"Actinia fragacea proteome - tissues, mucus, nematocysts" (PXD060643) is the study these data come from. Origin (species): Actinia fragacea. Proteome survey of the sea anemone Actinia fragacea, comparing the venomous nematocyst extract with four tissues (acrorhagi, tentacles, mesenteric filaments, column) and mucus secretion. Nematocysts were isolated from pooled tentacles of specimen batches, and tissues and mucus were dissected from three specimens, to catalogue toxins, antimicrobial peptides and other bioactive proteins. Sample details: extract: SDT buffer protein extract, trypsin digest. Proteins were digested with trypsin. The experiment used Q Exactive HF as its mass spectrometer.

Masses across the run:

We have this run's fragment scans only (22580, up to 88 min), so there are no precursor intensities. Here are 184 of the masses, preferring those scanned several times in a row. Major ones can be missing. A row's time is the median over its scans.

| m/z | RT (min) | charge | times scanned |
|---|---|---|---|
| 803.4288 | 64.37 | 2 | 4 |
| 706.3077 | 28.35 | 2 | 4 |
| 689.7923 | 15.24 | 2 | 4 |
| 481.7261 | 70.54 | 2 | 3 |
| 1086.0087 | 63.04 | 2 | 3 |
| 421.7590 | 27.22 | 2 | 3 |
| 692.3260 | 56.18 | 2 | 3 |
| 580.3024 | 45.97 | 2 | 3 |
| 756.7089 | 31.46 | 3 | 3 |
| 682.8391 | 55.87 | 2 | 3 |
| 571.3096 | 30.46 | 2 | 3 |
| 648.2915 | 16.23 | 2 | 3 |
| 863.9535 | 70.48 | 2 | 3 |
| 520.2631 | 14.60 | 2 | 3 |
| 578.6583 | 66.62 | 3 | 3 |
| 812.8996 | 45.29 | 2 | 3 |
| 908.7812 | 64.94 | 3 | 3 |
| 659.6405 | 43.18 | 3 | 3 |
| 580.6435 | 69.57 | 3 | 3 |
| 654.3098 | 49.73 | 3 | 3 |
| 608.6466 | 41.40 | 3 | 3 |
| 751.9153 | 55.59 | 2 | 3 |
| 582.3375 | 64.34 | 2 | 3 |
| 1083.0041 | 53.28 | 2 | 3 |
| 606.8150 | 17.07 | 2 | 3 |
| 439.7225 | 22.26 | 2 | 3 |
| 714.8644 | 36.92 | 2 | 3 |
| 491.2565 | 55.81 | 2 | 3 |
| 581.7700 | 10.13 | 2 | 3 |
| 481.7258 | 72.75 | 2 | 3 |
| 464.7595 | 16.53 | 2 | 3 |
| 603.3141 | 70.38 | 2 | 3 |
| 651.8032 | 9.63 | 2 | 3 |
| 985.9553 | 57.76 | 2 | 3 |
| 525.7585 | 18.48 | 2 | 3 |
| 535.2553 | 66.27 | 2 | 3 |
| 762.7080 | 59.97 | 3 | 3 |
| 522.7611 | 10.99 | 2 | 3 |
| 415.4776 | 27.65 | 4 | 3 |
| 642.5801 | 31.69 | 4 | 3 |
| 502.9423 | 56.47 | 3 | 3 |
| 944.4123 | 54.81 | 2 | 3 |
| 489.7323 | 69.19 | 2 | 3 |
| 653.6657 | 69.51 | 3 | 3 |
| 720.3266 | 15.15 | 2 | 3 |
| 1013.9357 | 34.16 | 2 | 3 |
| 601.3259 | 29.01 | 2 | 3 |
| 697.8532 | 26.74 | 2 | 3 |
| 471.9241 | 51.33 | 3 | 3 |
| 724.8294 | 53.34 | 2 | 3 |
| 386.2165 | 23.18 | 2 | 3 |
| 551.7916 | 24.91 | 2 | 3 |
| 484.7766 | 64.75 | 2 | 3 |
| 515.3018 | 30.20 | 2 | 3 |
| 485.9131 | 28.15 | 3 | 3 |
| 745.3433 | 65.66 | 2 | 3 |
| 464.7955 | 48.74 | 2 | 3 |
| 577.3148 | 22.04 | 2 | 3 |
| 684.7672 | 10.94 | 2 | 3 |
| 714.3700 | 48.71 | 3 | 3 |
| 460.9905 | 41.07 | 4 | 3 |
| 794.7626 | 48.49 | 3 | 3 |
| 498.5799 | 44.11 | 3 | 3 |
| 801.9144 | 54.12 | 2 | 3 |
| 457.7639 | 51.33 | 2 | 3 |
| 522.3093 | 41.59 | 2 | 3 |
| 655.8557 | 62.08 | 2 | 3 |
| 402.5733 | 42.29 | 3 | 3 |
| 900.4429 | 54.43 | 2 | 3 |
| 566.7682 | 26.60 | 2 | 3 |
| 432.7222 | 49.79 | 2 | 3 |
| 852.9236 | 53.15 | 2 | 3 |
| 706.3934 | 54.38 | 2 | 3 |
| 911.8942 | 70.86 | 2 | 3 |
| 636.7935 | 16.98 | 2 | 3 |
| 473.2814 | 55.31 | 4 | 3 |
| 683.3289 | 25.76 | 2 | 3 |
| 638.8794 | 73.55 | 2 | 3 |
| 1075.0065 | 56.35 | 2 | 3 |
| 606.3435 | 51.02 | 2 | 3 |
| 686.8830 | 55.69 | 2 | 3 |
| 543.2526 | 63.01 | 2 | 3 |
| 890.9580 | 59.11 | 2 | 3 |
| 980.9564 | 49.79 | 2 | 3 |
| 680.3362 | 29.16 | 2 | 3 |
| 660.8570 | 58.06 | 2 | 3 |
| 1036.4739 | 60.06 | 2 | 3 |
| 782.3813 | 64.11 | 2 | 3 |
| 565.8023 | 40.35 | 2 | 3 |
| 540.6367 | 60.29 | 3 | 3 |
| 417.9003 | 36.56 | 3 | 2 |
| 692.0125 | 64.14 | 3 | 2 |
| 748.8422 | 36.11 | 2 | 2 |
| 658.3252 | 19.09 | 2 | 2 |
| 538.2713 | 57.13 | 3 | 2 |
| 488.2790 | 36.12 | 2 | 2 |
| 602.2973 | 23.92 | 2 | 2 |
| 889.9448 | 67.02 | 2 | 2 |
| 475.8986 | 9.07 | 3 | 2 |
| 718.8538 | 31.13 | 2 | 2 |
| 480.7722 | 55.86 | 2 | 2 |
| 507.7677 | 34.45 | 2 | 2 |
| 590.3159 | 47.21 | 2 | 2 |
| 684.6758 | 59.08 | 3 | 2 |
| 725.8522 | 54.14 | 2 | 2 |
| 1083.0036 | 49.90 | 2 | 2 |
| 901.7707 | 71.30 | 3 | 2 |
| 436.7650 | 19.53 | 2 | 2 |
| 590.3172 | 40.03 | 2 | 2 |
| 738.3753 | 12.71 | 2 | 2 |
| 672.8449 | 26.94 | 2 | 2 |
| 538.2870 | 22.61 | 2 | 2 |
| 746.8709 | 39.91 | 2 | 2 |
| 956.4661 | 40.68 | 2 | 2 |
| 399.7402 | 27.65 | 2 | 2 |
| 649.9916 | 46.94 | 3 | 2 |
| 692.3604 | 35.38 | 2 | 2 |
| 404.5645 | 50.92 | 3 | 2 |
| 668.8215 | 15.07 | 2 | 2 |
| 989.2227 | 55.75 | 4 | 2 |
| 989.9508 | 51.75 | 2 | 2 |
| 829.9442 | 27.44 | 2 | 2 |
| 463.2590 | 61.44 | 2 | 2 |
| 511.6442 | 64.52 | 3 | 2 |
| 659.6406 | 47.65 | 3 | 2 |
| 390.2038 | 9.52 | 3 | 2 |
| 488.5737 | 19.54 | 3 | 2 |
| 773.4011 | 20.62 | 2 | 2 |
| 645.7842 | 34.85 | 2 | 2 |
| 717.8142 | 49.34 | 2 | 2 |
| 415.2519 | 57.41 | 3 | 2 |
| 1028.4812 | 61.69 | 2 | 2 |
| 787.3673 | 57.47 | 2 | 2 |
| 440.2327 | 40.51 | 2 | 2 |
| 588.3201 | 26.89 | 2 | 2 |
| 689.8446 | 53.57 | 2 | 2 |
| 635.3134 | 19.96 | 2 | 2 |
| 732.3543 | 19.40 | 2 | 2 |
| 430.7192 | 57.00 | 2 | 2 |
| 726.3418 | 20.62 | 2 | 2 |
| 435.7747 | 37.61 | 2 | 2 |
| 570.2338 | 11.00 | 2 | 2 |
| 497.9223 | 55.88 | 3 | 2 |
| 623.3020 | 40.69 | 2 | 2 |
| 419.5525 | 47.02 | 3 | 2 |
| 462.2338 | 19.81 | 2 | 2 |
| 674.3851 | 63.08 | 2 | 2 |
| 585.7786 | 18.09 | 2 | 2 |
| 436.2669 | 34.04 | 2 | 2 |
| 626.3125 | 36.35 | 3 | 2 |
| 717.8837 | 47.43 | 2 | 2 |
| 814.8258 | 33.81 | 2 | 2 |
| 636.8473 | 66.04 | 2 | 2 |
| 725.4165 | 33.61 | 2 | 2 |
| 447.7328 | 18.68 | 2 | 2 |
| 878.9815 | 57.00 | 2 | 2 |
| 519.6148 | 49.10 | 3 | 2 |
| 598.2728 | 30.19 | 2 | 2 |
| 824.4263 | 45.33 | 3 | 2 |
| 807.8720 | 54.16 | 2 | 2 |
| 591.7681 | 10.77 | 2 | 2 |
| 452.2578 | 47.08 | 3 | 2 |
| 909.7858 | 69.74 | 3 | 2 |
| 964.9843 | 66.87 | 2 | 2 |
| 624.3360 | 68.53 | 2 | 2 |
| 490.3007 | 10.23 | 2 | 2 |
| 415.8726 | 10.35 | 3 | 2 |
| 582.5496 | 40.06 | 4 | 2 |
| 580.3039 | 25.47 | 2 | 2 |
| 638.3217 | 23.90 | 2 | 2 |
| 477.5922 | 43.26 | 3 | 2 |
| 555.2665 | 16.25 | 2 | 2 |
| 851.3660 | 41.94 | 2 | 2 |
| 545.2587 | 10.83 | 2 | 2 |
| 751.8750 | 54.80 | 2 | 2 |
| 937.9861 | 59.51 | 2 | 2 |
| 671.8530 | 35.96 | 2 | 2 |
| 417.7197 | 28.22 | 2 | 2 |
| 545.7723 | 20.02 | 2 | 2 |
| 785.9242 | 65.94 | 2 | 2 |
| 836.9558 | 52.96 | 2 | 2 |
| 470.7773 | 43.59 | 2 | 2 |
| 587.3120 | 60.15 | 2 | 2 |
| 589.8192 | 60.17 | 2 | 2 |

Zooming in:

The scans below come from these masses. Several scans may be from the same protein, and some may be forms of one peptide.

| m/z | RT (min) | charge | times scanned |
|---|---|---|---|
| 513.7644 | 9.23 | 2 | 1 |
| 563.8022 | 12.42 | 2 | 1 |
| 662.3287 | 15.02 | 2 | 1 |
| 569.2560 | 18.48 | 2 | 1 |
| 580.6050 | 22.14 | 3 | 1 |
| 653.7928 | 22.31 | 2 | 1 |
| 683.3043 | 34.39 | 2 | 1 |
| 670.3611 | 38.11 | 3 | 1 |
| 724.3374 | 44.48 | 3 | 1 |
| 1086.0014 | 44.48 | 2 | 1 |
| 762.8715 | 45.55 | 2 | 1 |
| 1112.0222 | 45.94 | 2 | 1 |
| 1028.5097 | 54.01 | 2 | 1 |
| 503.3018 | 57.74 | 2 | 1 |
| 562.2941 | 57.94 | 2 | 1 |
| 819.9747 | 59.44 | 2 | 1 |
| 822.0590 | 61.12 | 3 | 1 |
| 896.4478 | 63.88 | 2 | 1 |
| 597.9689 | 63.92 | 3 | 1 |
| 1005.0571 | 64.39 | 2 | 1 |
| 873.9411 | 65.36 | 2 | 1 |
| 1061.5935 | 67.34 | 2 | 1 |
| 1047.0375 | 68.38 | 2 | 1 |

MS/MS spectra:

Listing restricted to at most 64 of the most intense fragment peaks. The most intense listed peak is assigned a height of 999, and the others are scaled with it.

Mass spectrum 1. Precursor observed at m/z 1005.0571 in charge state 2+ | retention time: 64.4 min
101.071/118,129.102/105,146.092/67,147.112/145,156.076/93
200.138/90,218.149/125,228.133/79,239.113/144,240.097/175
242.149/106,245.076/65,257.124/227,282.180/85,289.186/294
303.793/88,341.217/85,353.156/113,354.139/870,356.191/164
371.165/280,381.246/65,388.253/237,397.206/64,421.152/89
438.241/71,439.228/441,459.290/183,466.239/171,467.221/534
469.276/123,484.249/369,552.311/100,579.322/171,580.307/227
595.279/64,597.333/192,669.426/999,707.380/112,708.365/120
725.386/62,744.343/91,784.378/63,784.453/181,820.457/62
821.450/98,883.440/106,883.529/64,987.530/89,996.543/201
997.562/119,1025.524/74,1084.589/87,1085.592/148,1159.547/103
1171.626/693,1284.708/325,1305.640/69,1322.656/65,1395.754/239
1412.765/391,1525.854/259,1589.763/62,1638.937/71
Candidate sequences:
#1 QQNLIQISSNVDPLAVAAK, very high
Source protein: Talin-2-like (LOC116304195, A0A6P8IU60, Actinia tenebrosa)
Peak assignments: a1 101.071, y1-H2O 129.102, y1 147.112, y2-H2O 200.138, y2 218.149, internal-NL 228.133, b2-H2O 239.113, b2-NH3 240.097, internal-IQ 242.149, b2 257.124, internal-PLA 282.180, y3 289.186, internal-NLI 341.217, b3-H2O 353.156, b3-NH3 354.139, internal-QNL 356.191, b3 371.165, internal-PLAV 381.246, y4 388.253, internal-DPLA 397.206, y5 459.290, b4-H2O 466.239, b4-NH3 467.221, internal-QNLI 469.276, b4 484.249, b5-H2O 579.322, b5-NH3 580.307, b5 597.333, y7 669.426, b6-H2O 707.380, b6-NH3 708.365, b6 725.386, y8 784.453, b7-H2O 820.457, b7-NH3 821.450, y9 883.529, precursor-NH3^2 996.543, y10 997.562, y11 1084.589, y12 1171.626, y13 1284.708, b12-H2O 1322.656, y14 1412.765, y15 1525.854, y16 1638.937

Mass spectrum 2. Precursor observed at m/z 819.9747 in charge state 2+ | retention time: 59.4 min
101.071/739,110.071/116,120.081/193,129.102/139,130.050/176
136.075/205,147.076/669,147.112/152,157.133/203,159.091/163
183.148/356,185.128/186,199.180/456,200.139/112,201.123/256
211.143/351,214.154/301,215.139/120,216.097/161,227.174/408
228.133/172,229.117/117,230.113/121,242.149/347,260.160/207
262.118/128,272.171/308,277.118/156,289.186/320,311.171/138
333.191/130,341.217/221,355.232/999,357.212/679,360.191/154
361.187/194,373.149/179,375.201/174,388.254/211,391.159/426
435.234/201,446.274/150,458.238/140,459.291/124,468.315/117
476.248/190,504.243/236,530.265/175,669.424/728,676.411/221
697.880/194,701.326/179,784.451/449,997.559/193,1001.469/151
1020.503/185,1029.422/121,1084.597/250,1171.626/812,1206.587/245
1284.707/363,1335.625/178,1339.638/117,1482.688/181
Relative to scan 1, this peptide measures about 370.16 Da lighter. The peaks in common include scan 1's y4, y5, y7, y8, y10, y11, y12 and y13. Shifted by that mass: that scan's b5 to 227.174 (b2 here).
Candidate sequences:
#1 LIQISSNVDPLAVAAK, very high
Source protein: Talin-2-like (LOC116304195, A0A6P8IU60, Actinia tenebrosa)
Peak assignments: immonium Q 101.071, y1-H2O 129.102, y1 147.112, a2 199.180, y2-H2O 200.139, y2-NH3 201.123, b2 227.174, internal-AVA 242.149, y3 289.186, b3 355.232, y4 388.254, y5 459.291, b4 468.315, y7 669.424, y14-H2O^2 697.880, y8 784.451, y10 997.559, y11 1084.597, y12 1171.626, y13 1284.707

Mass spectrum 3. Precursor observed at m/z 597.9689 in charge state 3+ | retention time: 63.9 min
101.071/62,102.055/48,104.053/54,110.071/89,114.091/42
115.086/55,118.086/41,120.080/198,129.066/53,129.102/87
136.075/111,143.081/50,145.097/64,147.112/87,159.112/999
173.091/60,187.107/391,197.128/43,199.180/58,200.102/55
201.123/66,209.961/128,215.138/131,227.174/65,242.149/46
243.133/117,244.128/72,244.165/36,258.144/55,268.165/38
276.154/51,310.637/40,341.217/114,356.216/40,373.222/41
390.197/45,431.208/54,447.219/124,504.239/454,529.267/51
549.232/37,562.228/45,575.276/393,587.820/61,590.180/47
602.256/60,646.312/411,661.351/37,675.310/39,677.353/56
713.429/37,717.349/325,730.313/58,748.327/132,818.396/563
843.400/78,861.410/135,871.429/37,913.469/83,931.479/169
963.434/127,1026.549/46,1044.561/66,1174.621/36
Candidate sequences:
#1 SVGSSMAQLLTAAAGGNEK, very high
Source protein: Talin-2-like (LOC116304195, A0A6P8IU60, Actinia tenebrosa)
Peak assignments: immonium Q 101.071, immonium E 102.055, immonium M 104.053, internal-AA-CO 115.086, internal-AG 129.066, y1-H2O 129.102, internal-AA 143.081, internal-TA-CO 145.097, y1 147.112, a2 159.112, internal-TA 173.091, b2 187.107, internal-LT-H2O 197.128, internal-LL-CO 199.180, internal-AQ 200.102, internal-LT 215.138, internal-LL 227.174, internal-QL 242.149, b3 244.128, y2-H2O 258.144, y2 276.154, y3 390.197, y4 447.219, y5 504.239, b6 549.232, y6 575.276, b7-H2O 602.256, y7 646.312, y8 717.349, b8-H2O 730.313, b8 748.327, y9 818.396, b9-H2O 843.400, b9 861.410, y10-H2O 913.469, y10 931.479, y11-H2O 1026.549, y11 1044.561

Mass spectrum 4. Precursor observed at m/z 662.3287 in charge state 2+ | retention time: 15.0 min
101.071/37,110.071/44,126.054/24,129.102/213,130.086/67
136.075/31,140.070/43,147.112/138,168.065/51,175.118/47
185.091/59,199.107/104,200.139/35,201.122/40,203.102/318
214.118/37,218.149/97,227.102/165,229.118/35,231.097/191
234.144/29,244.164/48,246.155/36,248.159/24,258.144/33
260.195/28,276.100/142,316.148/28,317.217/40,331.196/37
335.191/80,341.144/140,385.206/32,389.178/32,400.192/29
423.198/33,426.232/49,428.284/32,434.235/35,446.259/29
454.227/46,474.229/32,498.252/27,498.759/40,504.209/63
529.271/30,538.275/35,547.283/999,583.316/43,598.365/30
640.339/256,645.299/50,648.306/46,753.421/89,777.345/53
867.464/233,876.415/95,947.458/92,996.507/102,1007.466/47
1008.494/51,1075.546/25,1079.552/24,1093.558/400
Candidate sequences:
#1 TEPENIGHEVAK, very high
Source protein: Talin-2-like (LOC116304195, A0A6P8IU60, Actinia tenebrosa)
Peak assignments: immonium H 110.071, y1-H2O 129.102, y1-NH3 130.086, y1 147.112, internal-EP-CO 199.107, y2-H2O 200.139, y2-NH3 201.122, a2 203.102, y2 218.149, internal-EP 227.102, internal-EV 229.118, b2 231.097, y3 317.217, internal-PEN 341.144, internal-GHEV 423.198, y8^2 434.235, y4 446.259, internal-PENI 454.227, y9^2 498.759, y10-H2O^2 538.275, y10^2 547.283, y5 583.316, y6 640.339, internal-PENIGH 648.306, y7 753.421, y8 867.464, y9 996.507, y10-H2O 1075.546, y10 1093.558

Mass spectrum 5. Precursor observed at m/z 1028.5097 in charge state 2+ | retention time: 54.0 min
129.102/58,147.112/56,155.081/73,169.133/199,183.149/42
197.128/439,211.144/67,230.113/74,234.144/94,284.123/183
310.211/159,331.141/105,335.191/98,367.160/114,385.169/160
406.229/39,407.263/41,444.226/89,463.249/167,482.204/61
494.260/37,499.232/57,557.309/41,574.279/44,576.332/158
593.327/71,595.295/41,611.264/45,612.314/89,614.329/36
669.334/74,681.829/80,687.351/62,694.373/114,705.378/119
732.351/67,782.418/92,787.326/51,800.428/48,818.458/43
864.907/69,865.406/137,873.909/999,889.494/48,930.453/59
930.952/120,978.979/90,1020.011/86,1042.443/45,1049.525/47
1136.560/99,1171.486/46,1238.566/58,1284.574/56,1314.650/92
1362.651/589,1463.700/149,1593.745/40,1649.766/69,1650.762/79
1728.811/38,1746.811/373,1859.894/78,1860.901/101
Candidate sequences:
#1 VPLPGETPESC[Carbamidomethyl]ALELGATSK, high
Source protein: Talin-2-like (LOC116304195, A0A6P8IU60, Actinia tenebrosa)
Peak assignments: y1-H2O 129.102, y1 147.112, internal-PG 155.081, a2 169.133, internal-PL-CO 183.149, b2 197.128, internal-PL 211.144, internal-GAT 230.113, y2 234.144, internal-PGE 284.123, b3 310.211, y3 335.191, internal-PGET 385.169, y4 406.229, b4 407.263, y5 463.249, internal-PLPGE 494.260, y6 576.332, b6 593.327, internal-PGETPE 611.264, y13^2 681.829, b7 694.373, y7 705.378, y14^2 732.351, y8 818.458, y17-H2O^2 864.907, y17-H2O^2 isotope 865.406, y17^2 873.909, y9 889.494, y18^2 930.453, y18^2 isotope 930.952, y19^2 978.979, y10 1049.525, y11 1136.560, b12 1238.566, y13 1362.651, y14 1463.700, y16 1649.766, y16 isotope 1650.762, y17-H2O 1728.811, y17 1746.811, y18 1859.894, y18 isotope 1860.901

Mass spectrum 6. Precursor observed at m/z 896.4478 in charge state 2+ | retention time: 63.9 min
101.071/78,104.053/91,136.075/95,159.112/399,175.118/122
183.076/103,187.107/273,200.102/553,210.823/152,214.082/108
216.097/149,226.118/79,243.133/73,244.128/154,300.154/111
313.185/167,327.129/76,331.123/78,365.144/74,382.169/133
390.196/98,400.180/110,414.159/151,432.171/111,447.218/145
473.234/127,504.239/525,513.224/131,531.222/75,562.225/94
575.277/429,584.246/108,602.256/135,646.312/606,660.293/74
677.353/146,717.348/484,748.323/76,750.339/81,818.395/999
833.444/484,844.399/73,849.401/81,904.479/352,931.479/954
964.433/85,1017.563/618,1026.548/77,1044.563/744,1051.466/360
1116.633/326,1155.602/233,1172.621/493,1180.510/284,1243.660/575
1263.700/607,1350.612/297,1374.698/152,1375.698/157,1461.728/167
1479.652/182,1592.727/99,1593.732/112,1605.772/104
The same neutral mass as scan 3, in a different charge state and at about the same time. The peaks in common include scan 3's y4, y5, y6, y7, y8, y9, y10 and y11.
Candidate sequences:
#1 SVGSSMAQLLTAAAGGNEK, very high
Source protein: Talin-2-like (LOC116304195, A0A6P8IU60, Actinia tenebrosa)
Peak assignments: immonium Q 101.071, immonium M 104.053, a2 159.112, b2 187.107, internal-AQ 200.102, b3-H2O 226.118, b3 244.128, internal-AQL 313.185, y3 390.196, b5-H2O 400.180, y4 447.218, y5 504.239, b6-H2O 531.222, y6 575.277, b7-H2O 602.256, y7 646.312, y8 717.348, b8 748.323, y9 818.395, y10 931.479, y11-H2O 1026.548, y11 1044.563, y12-NH3 1155.602, y12 1172.621, y13 1243.660, y14 1374.698, y14 isotope 1375.698, y15 1461.728, y17 1605.772

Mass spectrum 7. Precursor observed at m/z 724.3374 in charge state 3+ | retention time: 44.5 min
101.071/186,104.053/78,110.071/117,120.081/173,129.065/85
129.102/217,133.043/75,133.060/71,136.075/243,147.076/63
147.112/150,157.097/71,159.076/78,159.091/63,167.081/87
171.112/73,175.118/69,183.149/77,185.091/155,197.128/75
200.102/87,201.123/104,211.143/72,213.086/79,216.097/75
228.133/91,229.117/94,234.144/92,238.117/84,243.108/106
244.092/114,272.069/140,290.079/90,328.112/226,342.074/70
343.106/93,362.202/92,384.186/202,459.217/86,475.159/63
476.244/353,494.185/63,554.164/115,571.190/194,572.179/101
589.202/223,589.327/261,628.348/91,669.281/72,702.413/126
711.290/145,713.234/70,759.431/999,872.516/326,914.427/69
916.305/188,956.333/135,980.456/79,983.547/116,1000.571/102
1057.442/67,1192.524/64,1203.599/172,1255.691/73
Candidate sequences:
#1 EC[Carbamidomethyl]ANNPDDPSAQLGLINQSK, very high
Source protein: Talin-2-like (LOC116304195, A0A6P8IU60, Actinia tenebrosa)
Peak assignments: immonium Q 101.071, y1-H2O 129.102, immonium C(cam) 133.043, y1 147.112, internal-PS-CO 157.097, internal-SA 159.076, internal-PS-H2O 167.081, internal-LG 171.112, internal-PS 185.091, internal-AQ 200.102, internal-PD 213.086, internal-QS 216.097, internal-IN 228.133, y2 234.144, internal-NQ 243.108, b2-H2O 272.069, b2 290.079, internal-PDD 328.112, b3-H2O 343.106, y3 362.202, internal-PSAQ 384.186, y4-NH3 459.217, b4 475.159, y4 476.244, b5-H2O 571.190, b5-NH3 572.179, b5 589.202, y5 589.327, y12^2 628.348, y6 702.413, y7 759.431, y8 872.516, b8 916.305, y9-NH3 983.547, y9 1000.571, y12 1255.691

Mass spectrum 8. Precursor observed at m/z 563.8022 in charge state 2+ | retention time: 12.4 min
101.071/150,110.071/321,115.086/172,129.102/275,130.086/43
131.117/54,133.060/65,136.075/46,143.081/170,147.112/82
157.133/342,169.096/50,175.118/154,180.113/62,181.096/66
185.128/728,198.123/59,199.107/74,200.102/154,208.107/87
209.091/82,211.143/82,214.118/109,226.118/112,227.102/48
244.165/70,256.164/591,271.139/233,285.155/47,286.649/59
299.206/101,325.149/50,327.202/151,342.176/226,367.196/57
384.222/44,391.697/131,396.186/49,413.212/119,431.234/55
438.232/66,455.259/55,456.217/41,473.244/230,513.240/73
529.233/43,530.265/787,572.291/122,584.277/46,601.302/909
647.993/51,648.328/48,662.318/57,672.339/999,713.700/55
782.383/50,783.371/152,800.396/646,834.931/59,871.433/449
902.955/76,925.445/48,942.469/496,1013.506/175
Candidate sequences:
#1 IAAAQAAGPSNR, very high
Source protein: Talin-2-like (LOC116304195, A0A6P8IU60, Actinia tenebrosa)
Peak assignments: immonium Q 101.071, internal-AA-CO 115.086, internal-AA 143.081, a2 157.133, y1 175.118, b2 185.128, internal-AQ 200.102, internal-AAA 214.118, internal-AGP 226.118, b3 256.164, internal-AAQ 271.139, a4 299.206, b4 327.202, internal-AAAQ 342.176, y8-H2O^2 391.697, b5-NH3 438.232, b5 455.259, y4-NH3 456.217, y4 473.244, y5-NH3 513.240, y5 530.265, y6-NH3 584.277, y6 601.302, y7 672.339, y8-H2O 782.383, y8-NH3 783.371, y8 800.396, y9 871.433, y10-NH3 925.445, y10 942.469, y11 1013.506

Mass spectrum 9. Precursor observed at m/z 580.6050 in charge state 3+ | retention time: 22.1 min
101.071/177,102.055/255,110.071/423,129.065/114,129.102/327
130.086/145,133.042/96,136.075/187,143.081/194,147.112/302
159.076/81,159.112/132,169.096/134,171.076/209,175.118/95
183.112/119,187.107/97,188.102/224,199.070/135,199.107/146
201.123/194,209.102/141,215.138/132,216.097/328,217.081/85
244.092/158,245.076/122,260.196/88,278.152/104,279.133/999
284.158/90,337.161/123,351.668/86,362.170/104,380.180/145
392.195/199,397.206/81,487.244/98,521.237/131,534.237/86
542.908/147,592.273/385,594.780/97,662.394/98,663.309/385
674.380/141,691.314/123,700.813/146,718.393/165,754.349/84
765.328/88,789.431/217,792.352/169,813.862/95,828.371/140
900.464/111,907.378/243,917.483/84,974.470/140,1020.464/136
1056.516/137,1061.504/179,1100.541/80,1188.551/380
Candidate sequences:
#1 NTQAHPAIDEAAENMK, very high
Source protein: Talin-2-like (LOC116304195, A0A6P8IU60, Actinia tenebrosa)
Peak assignments: immonium Q 101.071, immonium E 102.055, immonium H 110.071, y1-H2O 129.102, y1-NH3 130.086, y1 147.112, a2 188.102, b2-NH3 199.070, b2 216.097, y2 278.152, internal-QAH 337.161, b7-H2O^2 351.668, y3 392.195, internal-PAID 397.206, y4 521.237, b5-H2O 534.237, y5 592.273, y11^2 594.780, y6 663.309, y14-NH3^2 754.349, y7 792.352, y8 907.378, y9 1020.464, y11 1188.551

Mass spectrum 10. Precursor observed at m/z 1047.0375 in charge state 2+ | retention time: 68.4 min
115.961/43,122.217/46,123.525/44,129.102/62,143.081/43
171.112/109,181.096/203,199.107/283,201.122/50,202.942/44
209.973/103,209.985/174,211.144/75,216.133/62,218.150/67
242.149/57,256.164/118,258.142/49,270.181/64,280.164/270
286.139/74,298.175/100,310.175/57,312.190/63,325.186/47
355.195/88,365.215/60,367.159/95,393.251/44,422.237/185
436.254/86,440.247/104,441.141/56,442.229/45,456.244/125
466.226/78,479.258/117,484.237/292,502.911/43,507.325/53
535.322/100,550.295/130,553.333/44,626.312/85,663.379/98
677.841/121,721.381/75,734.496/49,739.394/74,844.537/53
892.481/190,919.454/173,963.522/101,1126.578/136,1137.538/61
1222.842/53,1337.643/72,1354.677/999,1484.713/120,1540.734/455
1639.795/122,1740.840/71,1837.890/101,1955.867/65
Candidate sequences:
#1 AALPTVGEPMYATQLANFAK, very high
Source protein: Talin-2-like (LOC116304195, A0A6P8IU60, Actinia tenebrosa)
Peak assignments: y1-H2O 129.102, b2 143.081, internal-PT-CO 171.112, internal-PT-H2O 181.096, internal-PT 199.107, y2-NH3 201.122, internal-LP 211.144, y2 218.150, internal-QL 242.149, b3 256.164, internal-TVG 258.142, internal-PTV-H2O 280.164, internal-VGE 286.139, internal-PTV 298.175, internal-LPT 312.190, internal-PTVG 355.195, y3 365.215, b5-H2O 436.254, y4 479.258, internal-PTVGE 484.237, b6-H2O 535.322, y5 550.295, b6 553.333, y6 663.379, y12^2 677.841, b8-H2O 721.381, b8 739.394, y8 892.481, y17^2 919.454, y9 963.522, y10 1126.578, y12-NH3 1337.643, y12 1354.677, y14 1540.734, y15 1639.795, y16 1740.840, y17 1837.890

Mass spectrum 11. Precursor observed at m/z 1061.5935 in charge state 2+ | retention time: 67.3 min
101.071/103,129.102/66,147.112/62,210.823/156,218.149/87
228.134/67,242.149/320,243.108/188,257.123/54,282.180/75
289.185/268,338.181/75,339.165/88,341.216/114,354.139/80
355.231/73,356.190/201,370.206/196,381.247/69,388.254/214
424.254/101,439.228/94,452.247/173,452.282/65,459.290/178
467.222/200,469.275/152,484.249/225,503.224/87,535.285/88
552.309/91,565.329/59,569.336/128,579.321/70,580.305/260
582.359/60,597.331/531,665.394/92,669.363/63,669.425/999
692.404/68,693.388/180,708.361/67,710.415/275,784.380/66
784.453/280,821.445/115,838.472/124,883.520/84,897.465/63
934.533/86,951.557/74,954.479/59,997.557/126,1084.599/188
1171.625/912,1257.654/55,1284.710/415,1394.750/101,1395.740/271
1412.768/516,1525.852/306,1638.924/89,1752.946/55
Relative to scan 1, this peptide measures about 113.07 Da heavier. Recurring here: that scan's y9, y10, y11, y12, y13, y14, y15 and y16. Moved by the same mass: that scan's b2 to 370.206 (b3 here), b3 to 484.249 (b4 here), b4 to 597.331 (b5 here), b5 to 710.415 (b6 here), b6 to 838.472 (b7 here).
Candidate sequences:
#1 LQQNLIQISSNVDPLAVAAK, very high
Source protein: Talin-2-like (LOC116304195, A0A6P8IU60, Actinia tenebrosa)
Peak assignments: immonium Q 101.071, y1-H2O 129.102, y1 147.112, y2 218.149, internal-NL 228.134, b2 242.149, internal-QN 243.108, internal-QQ 257.123, internal-PLA 282.180, y3 289.185, internal-NLI 341.216, internal-LIQ 355.231, internal-QNL 356.190, b3 370.206, internal-PLAV 381.247, y4 388.254, internal-PLAVA 452.282, y5 459.290, b4-NH3 467.222, internal-QNLI 469.275, b4 484.249, a5 569.336, b5-H2O 579.321, b5-NH3 580.305, b5 597.331, y7 669.425, b6-H2O 692.404, b6-NH3 693.388, b6 710.415, y8 784.453, b7-NH3 821.445, b7 838.472, y9 883.520, b8-NH3 934.533, b8 951.557, y10 997.557, y11 1084.599, y12 1171.625, y13 1284.710, y14-H2O 1394.750, y14-NH3 1395.740, y14 1412.768, y15 1525.852, y16 1638.924

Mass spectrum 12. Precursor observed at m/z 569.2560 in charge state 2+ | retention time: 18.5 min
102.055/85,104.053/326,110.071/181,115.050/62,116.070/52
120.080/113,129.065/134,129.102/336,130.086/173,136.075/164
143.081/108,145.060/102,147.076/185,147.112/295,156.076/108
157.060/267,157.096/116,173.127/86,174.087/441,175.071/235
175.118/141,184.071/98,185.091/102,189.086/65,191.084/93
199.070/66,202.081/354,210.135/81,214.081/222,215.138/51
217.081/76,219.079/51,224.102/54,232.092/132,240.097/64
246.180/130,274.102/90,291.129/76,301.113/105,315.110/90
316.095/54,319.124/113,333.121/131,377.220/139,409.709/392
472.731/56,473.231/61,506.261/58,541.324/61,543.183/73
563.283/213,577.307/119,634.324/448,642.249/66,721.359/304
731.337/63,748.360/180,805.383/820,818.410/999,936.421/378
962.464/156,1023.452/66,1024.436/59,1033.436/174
Candidate sequences:
#1 NSMGNAGEMVK, very high
Source protein: Talin-2-like (LOC116304195, A0A6P8IU60, Actinia tenebrosa)
Peak assignments: immonium E 102.055, immonium M 104.053, internal-AG 129.065, y1-H2O 129.102, y1-NH3 130.086, y1 147.112, a2 174.087, b2-H2O 184.071, internal-SM-CO 191.084, b2 202.081, internal-SM 219.079, y2 246.180, b3-H2O 315.110, b3-NH3 316.095, b3 333.121, y3 377.220, y4 506.261, y5 563.283, y6 634.324, y7-NH3 731.337, y7 748.360, y8 805.383, y9 936.421, y10 1023.452

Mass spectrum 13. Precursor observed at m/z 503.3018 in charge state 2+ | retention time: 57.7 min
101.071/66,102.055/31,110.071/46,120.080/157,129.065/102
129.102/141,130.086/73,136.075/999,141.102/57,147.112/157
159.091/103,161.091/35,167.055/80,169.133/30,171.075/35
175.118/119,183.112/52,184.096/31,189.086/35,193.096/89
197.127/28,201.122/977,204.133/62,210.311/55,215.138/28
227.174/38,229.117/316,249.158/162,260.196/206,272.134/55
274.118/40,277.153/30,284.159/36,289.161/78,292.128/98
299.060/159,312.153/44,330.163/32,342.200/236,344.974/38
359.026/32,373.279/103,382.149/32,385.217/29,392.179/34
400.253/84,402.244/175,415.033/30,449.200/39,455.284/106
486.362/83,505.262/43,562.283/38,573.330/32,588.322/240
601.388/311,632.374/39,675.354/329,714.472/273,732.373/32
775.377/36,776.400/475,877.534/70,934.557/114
Candidate sequences:
#1 AGYIDIILK, very high
Source protein: Talin-2-like (LOC116304195, A0A6P8IU60, Actinia tenebrosa)
Peak assignments: a2 101.071, b2 129.065, y1-H2O 129.102, y1-NH3 130.086, immonium Y 136.075, y1 147.112, y2 260.196, b3-H2O 274.118, b3 292.128, internal-IDI 342.200, y3 373.279, internal-YID 392.179, internal-GYID 449.200, internal-IDII 455.284, y4 486.362, internal-YIDI 505.262, y5 601.388, y6 714.472, y7 877.534, y8 934.557

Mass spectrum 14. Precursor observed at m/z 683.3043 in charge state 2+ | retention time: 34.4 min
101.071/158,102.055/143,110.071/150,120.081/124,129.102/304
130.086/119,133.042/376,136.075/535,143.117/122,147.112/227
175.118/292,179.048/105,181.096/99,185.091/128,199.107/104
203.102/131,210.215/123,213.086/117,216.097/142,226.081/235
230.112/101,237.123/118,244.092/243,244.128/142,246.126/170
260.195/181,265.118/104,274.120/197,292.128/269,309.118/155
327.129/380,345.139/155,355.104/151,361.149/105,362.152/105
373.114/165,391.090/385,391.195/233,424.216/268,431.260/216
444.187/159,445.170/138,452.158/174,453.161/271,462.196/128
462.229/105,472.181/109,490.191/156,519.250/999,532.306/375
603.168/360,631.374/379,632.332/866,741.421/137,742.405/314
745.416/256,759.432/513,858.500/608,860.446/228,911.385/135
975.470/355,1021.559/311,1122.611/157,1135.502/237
Candidate sequences:
#1 ETC[Carbamidomethyl]DDILGATDR, very high
Source protein: Talin-2-like (LOC116304195, A0A6P8IU60, Actinia tenebrosa)
Peak assignments: a1 102.055, immonium C(cam) 133.042, y1 175.118, a2 203.102, b2-H2O 213.086, internal-GAT 230.112, internal-GATD 345.139, b3-H2O 373.114, internal-C[Carbamidomethyl]DD 391.090, y3 391.195, y4 462.229, y5 519.250, b5-H2O 603.168, y6 632.332, y7 745.416, y8 860.446, y9 975.470, y10 1135.502

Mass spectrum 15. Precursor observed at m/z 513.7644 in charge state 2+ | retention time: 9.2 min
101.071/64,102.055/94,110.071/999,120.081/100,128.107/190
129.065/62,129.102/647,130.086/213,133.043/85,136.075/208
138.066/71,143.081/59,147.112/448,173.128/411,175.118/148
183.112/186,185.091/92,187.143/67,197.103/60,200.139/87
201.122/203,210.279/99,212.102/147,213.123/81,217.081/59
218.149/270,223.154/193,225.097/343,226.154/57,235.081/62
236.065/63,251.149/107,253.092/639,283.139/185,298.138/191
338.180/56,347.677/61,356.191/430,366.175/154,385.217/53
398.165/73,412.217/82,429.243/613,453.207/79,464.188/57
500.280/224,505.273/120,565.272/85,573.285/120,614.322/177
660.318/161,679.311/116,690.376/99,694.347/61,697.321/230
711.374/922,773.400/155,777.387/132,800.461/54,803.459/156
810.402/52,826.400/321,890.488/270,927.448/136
Candidate sequences:
#1 VTDPNAPNAK, very high
Source protein: Talin-2-like (LOC116304195, A0A6P8IU60, Actinia tenebrosa)
Peak assignments: y1-H2O 129.102, y1-NH3 130.086, y1 147.112, a2 173.128, b2-H2O 183.112, y2-H2O 200.139, b2 201.122, internal-PN 212.102, internal-TD 217.081, y2 218.149, internal-PNA 283.139, b3-H2O 298.138, y7-NH3^2 347.677, y7^2 356.191, internal-DPNA 398.165, y4-NH3 412.217, y4 429.243, y5 500.280, internal-PNAPNA 565.272, y6 614.322, y7-NH3 694.347, y7 711.374, y8 826.400, y9 927.448

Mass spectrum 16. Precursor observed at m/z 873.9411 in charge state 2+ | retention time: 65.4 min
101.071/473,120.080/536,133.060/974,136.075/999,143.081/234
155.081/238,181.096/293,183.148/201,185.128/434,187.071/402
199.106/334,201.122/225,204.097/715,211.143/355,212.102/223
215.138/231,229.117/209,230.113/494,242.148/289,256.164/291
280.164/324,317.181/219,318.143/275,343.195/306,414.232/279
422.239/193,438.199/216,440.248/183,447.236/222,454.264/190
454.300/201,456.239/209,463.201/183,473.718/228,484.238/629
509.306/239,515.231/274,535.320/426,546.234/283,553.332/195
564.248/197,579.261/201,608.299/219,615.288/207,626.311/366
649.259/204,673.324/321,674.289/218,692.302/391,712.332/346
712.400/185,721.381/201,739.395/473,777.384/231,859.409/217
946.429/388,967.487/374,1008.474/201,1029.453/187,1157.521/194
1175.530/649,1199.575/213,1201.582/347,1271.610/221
Relative to scan 10, this peptide measures about 346.19 Da lighter. The peaks in common include that scan's b2, b3, b6 and b8. Moved by the same mass: scan 10's y4 to 133.060 (y1 here), y5 to 204.097 (y2 here), y6 to 317.181 (y3 here), y12 to 1008.474 (y9 here).
Candidate sequences:
#1 AALPTVGEPMYATQLAN, very high
Source protein: Talin-2-like (LOC116304195, A0A6P8IU60, Actinia tenebrosa)
Peak assignments: immonium Q 101.071, y1 133.060, immonium Y 136.075, b2 143.081, y2-NH3 187.071, y2 204.097, b3 256.164, y3 317.181, internal-TQL 343.195, internal-ATQL 414.232, b5 454.264, internal-PMYA 463.201, internal-PTVGE 484.238, b6-H2O 535.320, b6 553.332, internal-PMYAT 564.248, internal-PMYATQ 692.302, b8-H2O 721.381, b8 739.395, b10 967.487, y9 1008.474, b12 1201.582

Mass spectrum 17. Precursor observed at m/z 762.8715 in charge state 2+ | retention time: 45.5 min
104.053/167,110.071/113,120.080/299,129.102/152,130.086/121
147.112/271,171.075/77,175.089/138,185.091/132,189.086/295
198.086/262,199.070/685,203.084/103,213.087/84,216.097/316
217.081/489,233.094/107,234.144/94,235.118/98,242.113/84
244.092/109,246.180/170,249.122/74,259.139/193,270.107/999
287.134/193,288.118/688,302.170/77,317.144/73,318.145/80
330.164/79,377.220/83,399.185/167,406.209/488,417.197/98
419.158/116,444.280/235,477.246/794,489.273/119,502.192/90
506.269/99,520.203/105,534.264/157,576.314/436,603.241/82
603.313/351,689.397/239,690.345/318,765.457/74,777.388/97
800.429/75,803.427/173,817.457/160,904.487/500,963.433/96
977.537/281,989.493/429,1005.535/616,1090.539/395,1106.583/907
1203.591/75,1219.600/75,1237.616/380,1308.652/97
Candidate sequences:
#1 DTAMTTSQLVAC[Carbamidomethyl]VK, very high
Source protein: Talin-2-like (LOC116304195, A0A6P8IU60, Actinia tenebrosa)
Peak assignments: immonium M 104.053, y1-H2O 129.102, y1-NH3 130.086, y1 147.112, internal-AM-CO 175.089, a2 189.086, internal-SQ-H2O 198.086, b2-H2O 199.070, internal-AM 203.084, internal-SQ 216.097, b2 217.081, internal-MT 233.094, y2 246.180, b3-H2O 270.107, b3 288.118, internal-TSQ 317.144, y3 406.209, b4 419.158, y4 477.246, b5-H2O 502.192, b5 520.203, y5 576.314, b6-H2O 603.241, y6 689.397, y7-NH3 800.429, y7 817.457, y8 904.487, y9 1005.535, y10 1106.583, y11-H2O 1219.600, y11 1237.616, y12 1308.652

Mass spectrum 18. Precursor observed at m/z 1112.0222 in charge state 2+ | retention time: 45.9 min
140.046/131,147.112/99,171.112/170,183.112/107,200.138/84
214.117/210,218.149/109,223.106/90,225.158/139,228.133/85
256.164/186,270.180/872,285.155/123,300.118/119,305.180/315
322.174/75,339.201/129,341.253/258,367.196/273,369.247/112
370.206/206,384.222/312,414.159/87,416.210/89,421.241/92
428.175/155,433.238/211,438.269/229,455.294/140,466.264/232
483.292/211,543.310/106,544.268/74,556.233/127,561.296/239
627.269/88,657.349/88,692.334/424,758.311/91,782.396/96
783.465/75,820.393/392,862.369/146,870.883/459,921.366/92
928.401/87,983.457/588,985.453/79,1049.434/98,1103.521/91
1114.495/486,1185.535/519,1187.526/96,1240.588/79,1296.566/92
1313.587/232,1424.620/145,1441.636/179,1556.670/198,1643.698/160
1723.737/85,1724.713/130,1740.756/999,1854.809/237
Candidate sequences:
#1 IGVVNPSDQQAMYQMQQSAK, high
Source protein: Talin-2-like (LOC116304195, A0A6P8IU60, Actinia tenebrosa)
Peak assignments: y1 147.112, b2 171.112, y2-H2O 200.138, internal-VN 214.117, y2 218.149, internal-GVV 256.164, b3 270.180, internal-PSD 300.118, y3 305.180, a4 341.253, b4 369.247, internal-GVVN 370.206, internal-NPSD 414.159, y4-NH3 416.210, internal-PSDQ 428.175, y4 433.238, a5 455.294, b5-NH3 466.264, b5 483.292, y5-NH3 544.268, internal-PSDQQ 556.233, y5 561.296, internal-PSDQQA 627.269, y6 692.334, b8 782.396, y7 820.393, y15-NH3^2 862.369, y15^2 870.883, y8 983.457, precursor-NH3^2 1103.521, y9 1114.495, y10 1185.535, b12 1240.588, y11-NH3 1296.566, y11 1313.587, y12-NH3 1424.620, y12 1441.636, y13 1556.670, y14 1643.698, y15-NH3 1723.737, y15 1740.756, y16 1854.809

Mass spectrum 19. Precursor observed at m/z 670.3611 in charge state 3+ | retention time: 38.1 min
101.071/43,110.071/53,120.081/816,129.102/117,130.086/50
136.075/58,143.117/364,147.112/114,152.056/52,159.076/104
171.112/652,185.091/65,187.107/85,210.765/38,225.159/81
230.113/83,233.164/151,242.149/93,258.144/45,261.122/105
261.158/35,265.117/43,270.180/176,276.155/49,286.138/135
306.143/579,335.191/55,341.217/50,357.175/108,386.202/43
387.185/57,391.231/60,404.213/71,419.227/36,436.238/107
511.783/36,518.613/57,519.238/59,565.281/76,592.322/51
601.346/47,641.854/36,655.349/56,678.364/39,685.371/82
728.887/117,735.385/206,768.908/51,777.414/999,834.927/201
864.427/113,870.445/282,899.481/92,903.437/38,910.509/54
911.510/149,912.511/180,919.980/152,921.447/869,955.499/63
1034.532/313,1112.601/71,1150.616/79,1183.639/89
Candidate sequences:
#1 VAVADPSSVAGRPGLIDQEK, very high
Source protein: Talin-2-like (LOC116304195, A0A6P8IU60, Actinia tenebrosa)
Peak assignments: immonium Q 101.071, y1-H2O 129.102, y1-NH3 130.086, a2 143.117, y1 147.112, b2 171.112, internal-PS 185.091, internal-SV 187.107, internal-AVA 242.149, y2-H2O 258.144, b3 270.180, y2 276.155, internal-VAD 286.138, b4 341.217, internal-IDQ 357.175, y3-H2O 386.202, y3-NH3 387.185, y3 404.213, y4 519.238, y11^2 592.322, y12^2 641.854, y13^2 685.371, y14^2 728.887, y15-NH3^2 768.908, y15^2 777.414, y16^2 834.927, y17^2 870.445, y8 899.481, y18^2 919.980, y19^2 955.499, y10 1112.601, y11 1183.639

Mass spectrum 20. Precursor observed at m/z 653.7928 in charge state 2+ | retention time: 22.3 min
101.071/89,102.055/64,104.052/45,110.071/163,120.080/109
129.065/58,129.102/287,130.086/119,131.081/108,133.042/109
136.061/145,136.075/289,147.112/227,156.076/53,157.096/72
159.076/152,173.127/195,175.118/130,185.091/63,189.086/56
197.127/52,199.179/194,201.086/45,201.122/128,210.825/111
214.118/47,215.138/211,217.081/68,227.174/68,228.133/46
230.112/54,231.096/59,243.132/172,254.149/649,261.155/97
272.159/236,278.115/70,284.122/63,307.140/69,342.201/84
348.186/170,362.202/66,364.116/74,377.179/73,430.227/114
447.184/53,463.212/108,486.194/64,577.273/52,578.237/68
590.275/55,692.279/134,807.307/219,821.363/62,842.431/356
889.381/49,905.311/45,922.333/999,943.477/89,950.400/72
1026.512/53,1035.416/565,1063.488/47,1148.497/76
Candidate sequences:
#1 ASLLDDNDDSNK, very high
Source protein: Talin-2-like (LOC116304195, A0A6P8IU60, Actinia tenebrosa)
Peak assignments: y1-H2O 129.102, y1-NH3 130.086, a2 131.081, y1 147.112, b2 159.076, internal-SL-CO 173.127, internal-LL-CO 199.179, internal-SL 201.122, internal-LL 227.174, b3-H2O 254.149, y2 261.155, b3 272.159, internal-LLD 342.201, y3 348.186, y4 463.212, y5 578.237, y6 692.279, y7 807.307, y8-NH3 905.311, y8 922.333, y9 1035.416, y10 1148.497

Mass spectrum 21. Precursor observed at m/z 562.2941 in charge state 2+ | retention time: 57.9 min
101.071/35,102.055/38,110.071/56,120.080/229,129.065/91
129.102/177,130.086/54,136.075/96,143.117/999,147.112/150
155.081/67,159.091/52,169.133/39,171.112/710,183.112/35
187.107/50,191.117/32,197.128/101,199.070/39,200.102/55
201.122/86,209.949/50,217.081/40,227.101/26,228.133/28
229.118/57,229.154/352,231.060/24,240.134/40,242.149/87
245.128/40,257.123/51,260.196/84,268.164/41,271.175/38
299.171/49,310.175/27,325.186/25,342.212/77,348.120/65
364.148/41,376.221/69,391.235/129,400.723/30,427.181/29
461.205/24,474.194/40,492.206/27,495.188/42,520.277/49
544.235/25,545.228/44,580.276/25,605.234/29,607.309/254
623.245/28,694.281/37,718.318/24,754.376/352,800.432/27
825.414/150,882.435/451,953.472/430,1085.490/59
Candidate sequences:
#1 GLAGAFSEMLK, very high
Source protein: Talin-2-like (LOC116304195, A0A6P8IU60, Actinia tenebrosa)
Peak assignments: internal-AG-CO 101.071, immonium E 102.055, immonium F 120.080, internal-AG 129.065, y1-H2O 129.102, y1-NH3 130.086, a2 143.117, y1 147.112, b2 171.112, internal-SE-H2O 199.070, internal-AGA 200.102, internal-SE 217.081, b3 242.149, y2 260.196, a4 271.175, b4 299.171, internal-SEM 348.120, internal-FSE 364.148, y3 391.235, internal-SEML 461.205, internal-FSEM 495.188, y4 520.277, y5 607.309, y6 754.376, y7 825.414, y8 882.435, y9 953.472

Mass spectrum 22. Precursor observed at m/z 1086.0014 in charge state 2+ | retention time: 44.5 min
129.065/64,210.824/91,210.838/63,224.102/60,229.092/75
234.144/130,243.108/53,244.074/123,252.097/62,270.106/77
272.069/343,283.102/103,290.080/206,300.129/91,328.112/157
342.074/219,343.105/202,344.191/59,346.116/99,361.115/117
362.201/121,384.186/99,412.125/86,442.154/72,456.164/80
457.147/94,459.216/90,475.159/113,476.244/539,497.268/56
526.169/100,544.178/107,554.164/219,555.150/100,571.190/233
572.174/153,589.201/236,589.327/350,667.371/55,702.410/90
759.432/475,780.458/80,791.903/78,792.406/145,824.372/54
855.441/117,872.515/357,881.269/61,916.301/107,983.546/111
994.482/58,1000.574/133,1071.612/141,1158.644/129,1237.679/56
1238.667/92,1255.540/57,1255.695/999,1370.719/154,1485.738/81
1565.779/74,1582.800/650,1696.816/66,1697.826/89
The same neutral mass as scan 7, at another charge and at about the same time. The peaks in common include scan 7's y3, y4, y5, y6, y7, y8, y9 and y12.
Candidate sequences:
#1 EC[Carbamidomethyl]ANNPDDPSAQLGLINQSK, very high
Source protein: Talin-2-like (LOC116304195, A0A6P8IU60, Actinia tenebrosa)
Peak assignments: internal-NN 229.092, y2 234.144, internal-NQ 243.108, b2-H2O 272.069, b2 290.080, internal-ANN 300.129, internal-PDD 328.112, b3-H2O 343.105, y3-H2O 344.191, internal-C[Carbamidomethyl]AN 346.116, b3 361.115, y3 362.201, internal-PSAQ 384.186, internal-NPDD 442.154, b4-H2O 457.147, y4-NH3 459.216, b4 475.159, y4 476.244, internal-PSAQL 497.268, b5-H2O 571.190, b5-NH3 572.174, b5 589.201, y5 589.327, y6 702.410, y7 759.432, y15^2 791.903, y15^2 isotope 792.406, y8 872.515, b8 916.301, y9-NH3 983.546, y9 1000.574, y10 1071.612, y11 1158.644, y12-H2O 1237.679, y12-NH3 1238.667, y12 1255.695, y13 1370.719, y14 1485.738, y15-NH3 1565.779, y15 1582.800

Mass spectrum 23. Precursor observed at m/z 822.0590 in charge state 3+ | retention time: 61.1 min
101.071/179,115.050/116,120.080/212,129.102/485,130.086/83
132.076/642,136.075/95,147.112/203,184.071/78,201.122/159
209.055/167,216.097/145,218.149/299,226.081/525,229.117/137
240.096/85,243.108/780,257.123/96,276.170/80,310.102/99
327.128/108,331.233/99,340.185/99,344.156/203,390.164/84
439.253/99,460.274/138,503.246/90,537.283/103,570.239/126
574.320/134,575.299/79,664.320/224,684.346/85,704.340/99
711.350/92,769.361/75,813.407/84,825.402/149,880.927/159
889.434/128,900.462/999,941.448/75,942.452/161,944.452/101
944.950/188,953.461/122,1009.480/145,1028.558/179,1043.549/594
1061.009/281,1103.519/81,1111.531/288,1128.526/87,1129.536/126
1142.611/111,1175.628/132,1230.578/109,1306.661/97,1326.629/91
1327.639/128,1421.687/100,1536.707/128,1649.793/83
Candidate sequences:
#1 NQTSQQQLDDMFKPVEDEIAK, very high
Source protein: Talin-2-like (LOC116304195, A0A6P8IU60, Actinia tenebrosa)
Peak assignments: immonium Q 101.071, immonium F 120.080, y1-H2O 129.102, y1-NH3 130.086, y1 147.112, y2-NH3 201.122, internal-SQ 216.097, y2 218.149, b2-NH3 226.081, internal-LD 229.117, b2 243.108, internal-QQ 257.123, internal-FK 276.170, b3-NH3 327.128, y3 331.233, b3 344.156, y4 460.274, internal-PVEDE 570.239, y5 575.299, y6 704.340, y12^2 711.350, y14^2 825.402, y15^2 889.434, y8 900.462, y16-H2O^2 944.452, y16-NH3^2 944.950, y16^2 953.461, y9 1028.558, y18^2 1061.009, y19^2 1111.531, y10 1175.628, y11 1306.661, y12 1421.687, y13 1536.707, y14 1649.793

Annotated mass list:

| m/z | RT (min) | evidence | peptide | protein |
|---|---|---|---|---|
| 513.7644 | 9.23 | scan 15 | VTDPNAPNAK | Talin-2-like (A0A6P8IU60) |
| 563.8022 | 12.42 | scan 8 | IAAAQAAGPSNR | Talin-2-like (A0A6P8IU60) |
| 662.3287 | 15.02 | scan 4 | TEPENIGHEVAK | Talin-2-like (A0A6P8IU60) |
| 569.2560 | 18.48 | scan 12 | NSMGNAGEMVK | Talin-2-like (A0A6P8IU60) |
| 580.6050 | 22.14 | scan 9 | NTQAHPAIDEAAENMK | Talin-2-like (A0A6P8IU60) |
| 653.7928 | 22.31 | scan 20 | ASLLDDNDDSNK | Talin-2-like (A0A6P8IU60) |
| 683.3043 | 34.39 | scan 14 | ETC[Carbamidomethyl]DDILGATDR | Talin-2-like (A0A6P8IU60) |
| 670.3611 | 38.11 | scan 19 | VAVADPSSVAGRPGLIDQEK | Talin-2-like (A0A6P8IU60) |
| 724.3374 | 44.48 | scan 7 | EC[Carbamidomethyl]ANNPDDPSAQLGLINQSK | Talin-2-like (A0A6P8IU60) |
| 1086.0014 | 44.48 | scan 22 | EC[Carbamidomethyl]ANNPDDPSAQLGLINQSK | Talin-2-like (A0A6P8IU60) |
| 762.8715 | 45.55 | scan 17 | DTAMTTSQLVAC[Carbamidomethyl]VK | Talin-2-like (A0A6P8IU60) |
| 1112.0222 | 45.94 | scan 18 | IGVVNPSDQQAMYQMQQSAK | Talin-2-like (A0A6P8IU60) |
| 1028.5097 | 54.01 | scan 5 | VPLPGETPESC[Carbamidomethyl]ALELGATSK | Talin-2-like (A0A6P8IU60) |
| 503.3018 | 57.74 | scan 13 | AGYIDIILK | Talin-2-like (A0A6P8IU60) |
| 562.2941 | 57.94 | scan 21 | GLAGAFSEMLK | Talin-2-like (A0A6P8IU60) |
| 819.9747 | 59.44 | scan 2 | LIQISSNVDPLAVAAK | Talin-2-like (A0A6P8IU60) |
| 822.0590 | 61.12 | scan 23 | NQTSQQQLDDMFKPVEDEIAK | Talin-2-like (A0A6P8IU60) |
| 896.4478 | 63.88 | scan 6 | SVGSSMAQLLTAAAGGNEK | Talin-2-like (A0A6P8IU60) |
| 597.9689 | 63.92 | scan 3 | SVGSSMAQLLTAAAGGNEK | Talin-2-like (A0A6P8IU60) |
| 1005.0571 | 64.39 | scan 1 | QQNLIQISSNVDPLAVAAK | Talin-2-like (A0A6P8IU60) |
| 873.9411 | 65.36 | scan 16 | AALPTVGEPMYATQLAN | Talin-2-like (A0A6P8IU60) |
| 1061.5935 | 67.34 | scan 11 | LQQNLIQISSNVDPLAVAAK | Talin-2-like (A0A6P8IU60) |
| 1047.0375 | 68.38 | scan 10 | AALPTVGEPMYATQLANFAK | Talin-2-like (A0A6P8IU60) |

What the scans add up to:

- Scans 1, 2, 3, 4, 5, 6, 7, 8, 9, 10, 11, 12, 13, 14, 15, 16, 17, 18, 19, 20, 21, 22 and 23: 21 peptides of Talin-2-like (LOC116304195, A0A6P8IU60, Actinia tenebrosa). These scans cover residues 404-412, 615-626, 633-643, 730-743, 822-833, 836-846, 954-986, 993-1012, 1027-1046, 1098-1136, 1344-1353, 1468-1487, 1640-1659, 1723-1754 and 1809-1824 of its 2562 residues.